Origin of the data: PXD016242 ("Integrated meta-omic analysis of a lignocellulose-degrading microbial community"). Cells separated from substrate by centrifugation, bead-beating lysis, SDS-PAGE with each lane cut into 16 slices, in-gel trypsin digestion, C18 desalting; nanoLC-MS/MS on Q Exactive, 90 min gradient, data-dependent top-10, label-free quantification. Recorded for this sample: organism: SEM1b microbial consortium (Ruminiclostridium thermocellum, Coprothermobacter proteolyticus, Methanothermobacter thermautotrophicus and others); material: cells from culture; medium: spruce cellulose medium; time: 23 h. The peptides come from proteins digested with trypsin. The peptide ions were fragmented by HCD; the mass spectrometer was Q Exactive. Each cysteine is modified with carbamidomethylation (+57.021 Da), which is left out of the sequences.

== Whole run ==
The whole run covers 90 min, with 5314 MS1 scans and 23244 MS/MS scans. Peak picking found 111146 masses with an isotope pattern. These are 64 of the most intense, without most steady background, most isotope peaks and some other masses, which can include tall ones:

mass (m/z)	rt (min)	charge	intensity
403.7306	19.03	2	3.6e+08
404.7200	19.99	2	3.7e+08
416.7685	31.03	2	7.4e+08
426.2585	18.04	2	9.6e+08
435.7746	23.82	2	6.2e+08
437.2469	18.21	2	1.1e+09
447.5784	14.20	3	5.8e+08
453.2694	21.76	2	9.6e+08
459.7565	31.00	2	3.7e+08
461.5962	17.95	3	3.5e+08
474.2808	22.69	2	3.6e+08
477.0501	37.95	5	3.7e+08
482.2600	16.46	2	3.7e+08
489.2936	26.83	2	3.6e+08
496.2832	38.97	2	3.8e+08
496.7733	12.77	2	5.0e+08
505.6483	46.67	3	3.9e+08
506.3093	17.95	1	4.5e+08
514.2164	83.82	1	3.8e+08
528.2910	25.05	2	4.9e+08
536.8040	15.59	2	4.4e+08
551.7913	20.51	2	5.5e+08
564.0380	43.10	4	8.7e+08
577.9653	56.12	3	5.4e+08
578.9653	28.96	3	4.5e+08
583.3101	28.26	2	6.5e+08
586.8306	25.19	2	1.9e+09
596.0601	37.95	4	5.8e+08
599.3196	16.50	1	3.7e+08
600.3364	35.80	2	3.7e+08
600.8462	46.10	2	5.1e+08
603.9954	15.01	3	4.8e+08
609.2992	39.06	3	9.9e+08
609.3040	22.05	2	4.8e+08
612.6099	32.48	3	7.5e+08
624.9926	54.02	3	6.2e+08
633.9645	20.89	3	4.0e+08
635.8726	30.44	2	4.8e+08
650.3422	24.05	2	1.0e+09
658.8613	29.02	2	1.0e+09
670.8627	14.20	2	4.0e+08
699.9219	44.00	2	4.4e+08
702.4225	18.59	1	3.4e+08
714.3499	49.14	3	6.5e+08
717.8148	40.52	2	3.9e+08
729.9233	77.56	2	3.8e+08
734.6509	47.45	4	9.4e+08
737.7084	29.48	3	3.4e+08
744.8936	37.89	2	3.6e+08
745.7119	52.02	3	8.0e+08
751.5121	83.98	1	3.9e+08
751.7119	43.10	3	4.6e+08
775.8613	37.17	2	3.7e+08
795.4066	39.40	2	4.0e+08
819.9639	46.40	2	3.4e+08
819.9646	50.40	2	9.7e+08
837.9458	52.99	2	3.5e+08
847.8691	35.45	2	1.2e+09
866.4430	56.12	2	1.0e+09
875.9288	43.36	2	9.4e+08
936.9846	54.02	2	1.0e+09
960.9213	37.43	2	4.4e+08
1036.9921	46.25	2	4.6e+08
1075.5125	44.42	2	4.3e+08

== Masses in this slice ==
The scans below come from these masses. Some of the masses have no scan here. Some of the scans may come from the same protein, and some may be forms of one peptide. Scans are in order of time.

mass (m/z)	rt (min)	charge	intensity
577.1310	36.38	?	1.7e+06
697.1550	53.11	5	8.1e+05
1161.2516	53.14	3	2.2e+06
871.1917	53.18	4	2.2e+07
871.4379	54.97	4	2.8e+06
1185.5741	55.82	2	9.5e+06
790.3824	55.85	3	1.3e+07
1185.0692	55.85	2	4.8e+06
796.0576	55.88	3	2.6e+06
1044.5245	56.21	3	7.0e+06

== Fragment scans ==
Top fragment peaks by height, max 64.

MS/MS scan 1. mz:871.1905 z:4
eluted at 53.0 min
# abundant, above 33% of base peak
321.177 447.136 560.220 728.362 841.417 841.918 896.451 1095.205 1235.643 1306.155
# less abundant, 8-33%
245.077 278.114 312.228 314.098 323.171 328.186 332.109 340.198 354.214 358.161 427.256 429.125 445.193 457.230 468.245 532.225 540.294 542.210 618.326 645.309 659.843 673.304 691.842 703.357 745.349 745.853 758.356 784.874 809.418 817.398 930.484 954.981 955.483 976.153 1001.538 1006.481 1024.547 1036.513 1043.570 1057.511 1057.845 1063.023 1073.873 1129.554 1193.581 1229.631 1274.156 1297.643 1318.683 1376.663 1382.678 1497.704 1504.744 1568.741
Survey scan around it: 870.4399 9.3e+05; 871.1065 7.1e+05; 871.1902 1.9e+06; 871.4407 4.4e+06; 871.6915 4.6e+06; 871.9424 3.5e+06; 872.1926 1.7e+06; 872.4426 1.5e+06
Putative IDs:
1) VVLDESDIPKQWYNILADM[+15.9949]PNKPAPYFSSK	0.99
Fragment matches:
245.077 → DE internal
278.114 → YN internal
312.228 → b3
314.098 → DES-H2O internal
321.177 → y3
328.186 → VLD internal
332.109 → DES internal
340.198 → PNK internal
354.214 → PKQ internal
358.161 → LDE internal
427.256 → b4
445.193 → LDES internal
447.136 → DESD internal
457.230 → VLDE internal
468.245 → y4
540.294 → PKQW internal
618.326 → y11++
659.843 → y12-CH4SO++
691.842 → y12++
703.357 → PKQWY internal
728.362 → y6
758.356 → b7
784.874 → y14++
809.418 → y15-CH4SO++
817.398 → PKQWYN internal
841.417 → y15++
841.918 → y15++ M+1
896.451 → y8
954.981 → y17++
955.483 → y17++ M+1
976.153 → y25+++
1024.547 → y9
1036.513 → y18++
1057.511 → y27+++
1057.845 → y27+++ M+1
1095.205 → y28+++
1129.554 → y19++
1193.581 → y20++
1235.643 → y11
1274.156 → y22-CH4SO++
1297.643 → y22-NH3++
1306.155 → y22++
1318.683 → y12-CH4SO
1382.678 → y12
1497.704 → y13
1504.744 → y14-CH4SO
1568.741 → y14

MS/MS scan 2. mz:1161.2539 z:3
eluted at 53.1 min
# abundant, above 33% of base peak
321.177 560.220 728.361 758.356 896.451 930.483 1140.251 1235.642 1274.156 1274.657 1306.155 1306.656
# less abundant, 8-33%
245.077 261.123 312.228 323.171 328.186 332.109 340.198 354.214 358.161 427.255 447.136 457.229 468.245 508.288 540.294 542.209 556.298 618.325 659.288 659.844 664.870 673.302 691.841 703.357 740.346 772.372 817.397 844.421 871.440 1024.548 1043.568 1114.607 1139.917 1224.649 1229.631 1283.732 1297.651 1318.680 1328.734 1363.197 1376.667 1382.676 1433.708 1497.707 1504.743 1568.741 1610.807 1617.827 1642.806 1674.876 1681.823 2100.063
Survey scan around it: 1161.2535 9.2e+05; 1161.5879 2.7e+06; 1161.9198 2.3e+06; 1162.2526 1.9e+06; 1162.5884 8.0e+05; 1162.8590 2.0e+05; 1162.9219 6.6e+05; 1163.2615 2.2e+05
Same neutral mass as scan 1, in a different charge state and at about the same time. Shared peaks include scan 1's y9, y11, y11++, y12, y12++, y13, y14 and y22++.
Putative IDs:
1) VVLDESDIPKQWYNILADM[+15.9949]PNKPAPYFSSK	0.99
Fragment matches:
245.077 → DE internal
261.123 → PY internal
312.228 → b3
321.177 → y3
328.186 → VLD internal
332.109 → DES internal
340.198 → PNK internal
354.214 → PKQ internal
358.161 → LDE internal
427.255 → b4
447.136 → DESD internal
457.229 → VLDE internal
468.245 → y4
508.288 → PNKPA internal
540.294 → PKQW internal
556.298 → b5
618.325 → y11++
659.844 → y12-CH4SO++
691.841 → y12++
703.357 → PKQWY internal
728.361 → y6
740.346 → b7-H2O
758.356 → b7
817.397 → PKQWYN internal
844.421 → b14++
871.440 → b8
896.451 → y8
1024.548 → y9
1139.917 → p-CH4SO+++
1140.251 → p-CH4SO+++ M+1
1224.649 → b11
1235.642 → y11
1274.156 → y22-CH4SO++
1274.657 → y22-CH4SO++ M+1
1297.651 → y22-NH3++
1306.155 → y22++
1306.656 → y22++ M+1
1318.680 → y12-CH4SO
1382.676 → y12
1433.708 → y13-CH4SO
1497.707 → y13
1504.743 → y14-CH4SO
1568.741 → y14
1617.827 → y15-CH4SO
1681.823 → y15
2100.063 → b18

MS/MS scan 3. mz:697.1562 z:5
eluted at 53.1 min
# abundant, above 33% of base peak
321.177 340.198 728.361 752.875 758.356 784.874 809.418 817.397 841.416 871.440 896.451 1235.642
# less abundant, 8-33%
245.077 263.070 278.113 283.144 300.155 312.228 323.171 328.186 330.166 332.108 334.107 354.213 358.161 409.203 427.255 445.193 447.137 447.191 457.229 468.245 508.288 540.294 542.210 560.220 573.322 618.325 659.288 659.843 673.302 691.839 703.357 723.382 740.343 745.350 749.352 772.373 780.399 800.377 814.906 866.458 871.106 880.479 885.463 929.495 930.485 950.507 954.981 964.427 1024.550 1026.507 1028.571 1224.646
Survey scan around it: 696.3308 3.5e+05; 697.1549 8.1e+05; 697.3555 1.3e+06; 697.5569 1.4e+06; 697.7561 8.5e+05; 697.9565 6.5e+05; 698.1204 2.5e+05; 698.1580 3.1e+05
The same neutral mass as scan 2, in a different charge state and at about the same time. Recurring here: that scan's y3, y4, y6, y8, y9, y11, y11++ and y12++.
Putative IDs:
1) VVLDESDIPKQWYNILADM[+15.9949]PNKPAPYFSSK	0.99
Fragment matches:
245.077 → DE internal
263.070 → DM[+15.9949] internal
278.113 → YN internal
300.155 → LAD internal
312.228 → b3
321.177 → y3
328.186 → VLD internal
332.108 → DES internal
334.107 → ADM[+15.9949] internal
340.198 → PNK internal
354.213 → PKQ internal
358.161 → LDE internal
427.255 → b4
445.193 → LDES internal
447.137 → DESD internal
447.191 → LADM[+15.9949] internal
457.229 → VLDE internal
468.245 → y4
508.288 → PNKPA internal
540.294 → PKQW internal
618.325 → y11++
659.843 → y12-CH4SO++
691.839 → y12++
703.357 → PKQWY internal
728.361 → y6
740.343 → b7-H2O
749.352 → y13++
752.875 → y14-CH4SO++
758.356 → b7
784.874 → y14++
809.418 → y15-CH4SO++
817.397 → PKQWYN internal
841.416 → y15++
871.106 → y22+++
871.440 → b8
896.451 → y8
954.981 → y17++
1024.550 → y9
1224.646 → b11
1235.642 → y11

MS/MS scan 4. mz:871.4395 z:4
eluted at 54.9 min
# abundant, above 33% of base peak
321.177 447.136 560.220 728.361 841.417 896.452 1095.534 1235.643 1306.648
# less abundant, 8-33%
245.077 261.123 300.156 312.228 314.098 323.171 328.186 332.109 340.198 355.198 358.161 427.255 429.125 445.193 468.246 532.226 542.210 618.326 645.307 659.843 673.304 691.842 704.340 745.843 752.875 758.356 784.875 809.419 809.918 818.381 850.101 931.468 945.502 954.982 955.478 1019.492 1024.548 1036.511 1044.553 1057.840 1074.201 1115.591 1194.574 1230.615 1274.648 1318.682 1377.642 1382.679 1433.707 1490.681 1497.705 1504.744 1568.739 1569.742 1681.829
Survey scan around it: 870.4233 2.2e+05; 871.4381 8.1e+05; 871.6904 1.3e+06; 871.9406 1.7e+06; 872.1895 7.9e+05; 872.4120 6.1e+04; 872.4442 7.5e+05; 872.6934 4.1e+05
Relative to scan 3, the neutral mass is about 0.98 Da heavier. The peaks in common include scan 3's y8, y9, y11, y11++, y12++, y14++, y15++ and y17++.
Putative IDs:
1) VVLDESDIPKQ[+0.9840]WYNILADM[+15.9949]PNKPAPYFSSK	0.60
2) VVLDESDIPKQWYNILADM[+15.9949]PNKPAPYFSSK selected as M+1	0.25
The extra dalton could be deamidation or an isotope peak.
Fragment matches, taking the likeliest candidate:
245.077 → DE internal
261.123 → PY internal
300.156 → LAD internal
312.228 → b3
314.098 → DES-H2O internal
321.177 → y3
328.186 → VLD internal
332.109 → DES internal
340.198 → PNK internal
355.198 → PKQ[+0.9840] internal
358.161 → LDE internal
427.255 → b4
445.193 → LDES internal
447.136 → DESD internal
468.246 → y4
618.326 → y11++
659.843 → y12-CH4SO++
691.842 → y12++
704.340 → PKQ[+0.9840]WY internal
728.361 → y6
752.875 → y14-CH4SO++
758.356 → b7
784.875 → y14++
809.419 → y15-CH4SO++
809.918 → y15-CH4SO++ M+1
818.381 → PKQ[+0.9840]WYN internal
841.417 → y15++
896.452 → y8
954.982 → y17++
955.478 → y17++ M+1
1019.492 → y26+++
1024.548 → y9
1036.511 → y18++
1057.840 → y27+++
1095.534 → y28+++
1235.643 → y11
1274.648 → y22-CH4SO++
1306.648 → y22++
1318.682 → y12-CH4SO
1382.679 → y12
1433.707 → y13-CH4SO
1497.705 → y13
1504.744 → y14-CH4SO
1568.739 → y14
1569.742 → y14 M+1
1681.829 → y15

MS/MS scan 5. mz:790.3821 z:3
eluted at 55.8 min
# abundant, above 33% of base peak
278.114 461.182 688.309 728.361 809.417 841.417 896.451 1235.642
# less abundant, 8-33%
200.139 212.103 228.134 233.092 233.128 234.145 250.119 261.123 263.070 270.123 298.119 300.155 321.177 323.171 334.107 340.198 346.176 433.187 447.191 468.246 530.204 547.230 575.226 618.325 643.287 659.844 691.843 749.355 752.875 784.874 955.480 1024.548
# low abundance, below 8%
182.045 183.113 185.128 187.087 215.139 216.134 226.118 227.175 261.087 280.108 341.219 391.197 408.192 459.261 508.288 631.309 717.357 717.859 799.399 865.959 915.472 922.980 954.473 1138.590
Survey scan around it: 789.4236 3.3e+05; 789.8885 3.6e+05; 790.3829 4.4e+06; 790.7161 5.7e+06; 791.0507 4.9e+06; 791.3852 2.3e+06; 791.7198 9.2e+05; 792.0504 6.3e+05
Against scan 1, the neutral mass is about 1112.61 Da lighter. The peaks in common include that scan's y6, y8, y9, y11, y11++, y12++, y14++ and y15++.
Putative IDs:
1) [-17.0265]-QWYNILADM[+15.9949]PNKPAPYFSSK	0.99
Fragment matches:
185.128 → LA internal
200.139 → NI-CO internal
212.103 → PN internal
216.134 → y2-H2O
227.175 → IL internal
228.134 → NI internal
233.128 → PY-CO internal
234.145 → y2
250.119 → YN-CO internal
261.123 → PY internal
263.070 → DM[+15.9949] internal
270.123 → a2
278.114 → YN internal
280.108 → b2-H2O
298.119 → b2
300.155 → LAD internal
321.177 → y3
334.107 → ADM[+15.9949] internal
340.198 → PNK internal
341.219 → NIL internal
391.197 → y7-H2O++
408.192 → PYF internal
433.187 → a3
447.191 → LADM[+15.9949] internal
461.182 → b3
468.246 → y4
508.288 → PNKPA internal
547.230 → a4
575.226 → b4
618.325 → y11++
631.309 → y5
659.844 → y12-CH4SO++
688.309 → b5
691.843 → y12++
717.357 → y13-CH4SO++
717.859 → y13-CH4SO++ M+1
728.361 → y6
749.355 → y13++
752.875 → y14-CH4SO++
784.874 → y14++
799.399 → y7
809.417 → y15-CH4SO++
841.417 → y15++
896.451 → y8
1024.548 → y9
1138.590 → y10
1235.642 → y11

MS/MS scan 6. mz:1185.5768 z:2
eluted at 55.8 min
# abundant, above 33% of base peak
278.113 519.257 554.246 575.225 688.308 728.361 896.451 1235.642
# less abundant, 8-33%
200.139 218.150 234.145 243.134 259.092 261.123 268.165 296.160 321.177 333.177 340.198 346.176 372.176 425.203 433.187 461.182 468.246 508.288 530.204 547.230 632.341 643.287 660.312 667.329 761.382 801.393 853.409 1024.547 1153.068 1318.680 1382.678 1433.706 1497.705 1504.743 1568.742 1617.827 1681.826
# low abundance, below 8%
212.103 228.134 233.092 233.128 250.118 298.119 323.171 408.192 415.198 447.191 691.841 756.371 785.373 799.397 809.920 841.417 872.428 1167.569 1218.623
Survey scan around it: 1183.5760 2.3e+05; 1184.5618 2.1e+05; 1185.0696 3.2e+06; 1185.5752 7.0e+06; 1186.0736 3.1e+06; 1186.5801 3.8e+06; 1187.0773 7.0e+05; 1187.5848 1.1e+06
Compared with scan 5, this peptide measures about 1.01 Da heavier. The peaks in common include scan 5's y2, y3, y4, y6, y7, y8, y9 and y11.
Putative IDs:
1) QWYNILADMPNKPAPYFSSK	0.90
Fragment matches:
234.145 → y2
298.119 → b2-NH3
321.177 → y3
340.198 → PNK internal
408.192 → PYF internal
461.182 → b3-NH3
468.246 → y4
508.288 → PNKPA internal
575.225 → b4-NH3
688.308 → b5-NH3
728.361 → y6
799.397 → y7
801.393 → b6-NH3
872.428 → b7-NH3
896.451 → y8
1024.547 → y9
1218.623 → y11-NH3
1235.642 → y11

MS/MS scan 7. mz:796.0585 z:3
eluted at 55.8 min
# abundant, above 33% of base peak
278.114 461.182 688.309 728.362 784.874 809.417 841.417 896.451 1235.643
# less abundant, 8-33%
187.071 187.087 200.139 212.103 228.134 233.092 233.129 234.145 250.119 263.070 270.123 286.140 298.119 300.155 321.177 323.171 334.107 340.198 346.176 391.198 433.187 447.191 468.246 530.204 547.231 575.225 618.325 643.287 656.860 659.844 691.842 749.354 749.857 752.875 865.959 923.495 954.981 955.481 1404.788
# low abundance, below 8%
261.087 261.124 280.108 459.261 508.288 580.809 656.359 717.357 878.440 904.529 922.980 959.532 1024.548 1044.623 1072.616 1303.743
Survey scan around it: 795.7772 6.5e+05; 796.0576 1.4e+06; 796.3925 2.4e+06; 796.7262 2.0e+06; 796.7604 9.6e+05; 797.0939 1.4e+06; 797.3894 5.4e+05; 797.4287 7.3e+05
Against scan 6, this peptide measures about 16.01 Da heavier. Shared peaks include scan 6's y2, y3, y4, y6, y8, y9 and y11.
Putative IDs:
1) QWYNILADM[+15.9949]PNKPAPYFSSK	0.99
Fragment matches:
187.071 → AD internal
200.139 → NI-CO internal
212.103 → PN internal
228.134 → NI internal
233.129 → PY-CO internal
234.145 → y2
250.119 → YN-CO internal
261.124 → PY internal
263.070 → DM[+15.9949] internal
278.114 → YN internal
298.119 → b2-NH3
300.155 → LAD internal
321.177 → y3
334.107 → ADM[+15.9949] internal
340.198 → PNK internal
391.198 → y7-H2O++
447.191 → LADM[+15.9949] internal
461.182 → b3-NH3
468.246 → y4
508.288 → PNKPA internal
575.225 → b4-NH3
618.325 → y11++
659.844 → y12-CH4SO++
688.309 → b5-NH3
691.842 → y12++
717.357 → y13-CH4SO++
728.362 → y6
749.354 → y13++
749.857 → y13++ M+1
752.875 → y14-CH4SO++
784.874 → y14++
809.417 → y15-CH4SO++
841.417 → y15++
896.451 → y8
922.980 → y17-CH4SO++
954.981 → y17++
955.481 → y17++ M+1
1024.548 → y9
1235.643 → y11

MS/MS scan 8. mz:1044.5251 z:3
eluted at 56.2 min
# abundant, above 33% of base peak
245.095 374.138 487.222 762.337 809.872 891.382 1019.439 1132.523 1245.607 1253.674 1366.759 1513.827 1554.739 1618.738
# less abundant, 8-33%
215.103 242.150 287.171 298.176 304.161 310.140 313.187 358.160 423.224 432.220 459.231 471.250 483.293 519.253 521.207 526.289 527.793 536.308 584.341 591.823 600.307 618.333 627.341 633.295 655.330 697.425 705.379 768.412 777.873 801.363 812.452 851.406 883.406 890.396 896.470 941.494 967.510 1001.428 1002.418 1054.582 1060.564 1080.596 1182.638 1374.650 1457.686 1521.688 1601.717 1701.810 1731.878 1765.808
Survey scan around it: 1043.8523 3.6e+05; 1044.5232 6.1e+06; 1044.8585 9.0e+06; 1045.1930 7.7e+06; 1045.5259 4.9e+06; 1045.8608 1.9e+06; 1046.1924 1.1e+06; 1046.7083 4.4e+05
Putative IDs:
1) TGKPVTLDELQAIFPM[+15.9949]ELIQQ[+0.9840]ENSQER	0.80
2) TGKPVTLDELQAIFPM[+15.9949]ELIQ[+0.9840]QENSQER	0.20
The peaks do not settle the modification site.
Fragment matches, taking the likeliest candidate:
242.150 → b5++
245.095 → PM[+15.9949] internal
287.171 → b3
298.176 → PVT internal
304.161 → y2
313.187 → LQA internal
358.160 → LDE internal
374.138 → PM[+15.9949]E internal
432.220 → y3
471.250 → b9++
483.293 → b5
487.222 → PM[+15.9949]EL internal
519.253 → y4
521.207 → FPM[+15.9949]E internal
526.289 → PVTLD internal
527.793 → b10++
584.341 → b6
591.823 → b11++
600.307 → PM[+15.9949]ELI internal
618.333 → b12-H2O++
627.341 → b12++
633.295 → y5
655.330 → PVTLDE internal
697.425 → b7
762.337 → y6
777.873 → y13-CH4SO++
801.363 → y13-NH3++
809.872 → y13++
812.452 → b8
851.406 → y14-CH4SO++
883.406 → y14++
891.382 → y7
941.494 → b9
1001.428 → y8-H2O
1002.418 → y8-NH3
1019.439 → y8
1054.582 → b10
1132.523 → y9
1182.638 → b11
1245.607 → y10
1253.674 → b12
1366.759 → b13
1374.650 → y11
1457.686 → y12-CH4SO
1513.827 → b14
1521.688 → y12
1554.739 → y13-CH4SO
1601.717 → y13-NH3
1618.738 → y13
1701.810 → y14-CH4SO
1765.808 → y14

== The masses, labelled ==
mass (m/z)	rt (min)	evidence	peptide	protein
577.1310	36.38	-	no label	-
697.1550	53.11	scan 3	VVLDESDIPKQWYNILADM[+15.9949]PNKPAPYFSSK	trpB
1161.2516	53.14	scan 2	VVLDESDIPKQWYNILADM[+15.9949]PNKPAPYFSSK	trpB
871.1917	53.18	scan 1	VVLDESDIPKQWYNILADM[+15.9949]PNKPAPYFSSK	trpB
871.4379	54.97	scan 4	VVLDESDIPKQ[+0.9840]WYNILADM[+15.9949]PNKPAPYFSSK (uncertain)	trpB
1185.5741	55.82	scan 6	QWYNILADMPNKPAPYFSSK	trpB
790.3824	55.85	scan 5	[-17.0265]-QWYNILADM[+15.9949]PNKPAPYFSSK	trpB
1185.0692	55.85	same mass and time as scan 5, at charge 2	[-17.0265]-QWYNILADM[+15.9949]PNKPAPYFSSK	trpB
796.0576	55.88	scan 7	QWYNILADM[+15.9949]PNKPAPYFSSK	trpB
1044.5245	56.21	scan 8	TGKPVTLDELQAIFPM[+15.9949]ELIQQ[+0.9840]ENSQER (site uncertain)	trpB

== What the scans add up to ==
- Scans 1, 2, 3, 4, 5, 6, 7 and 8: 3 peptides of Tryptophan synthase beta chain (trpB, A3DER4, Acetivibrio thermocellus). These scans cover residues 9-65 of its 454 residues.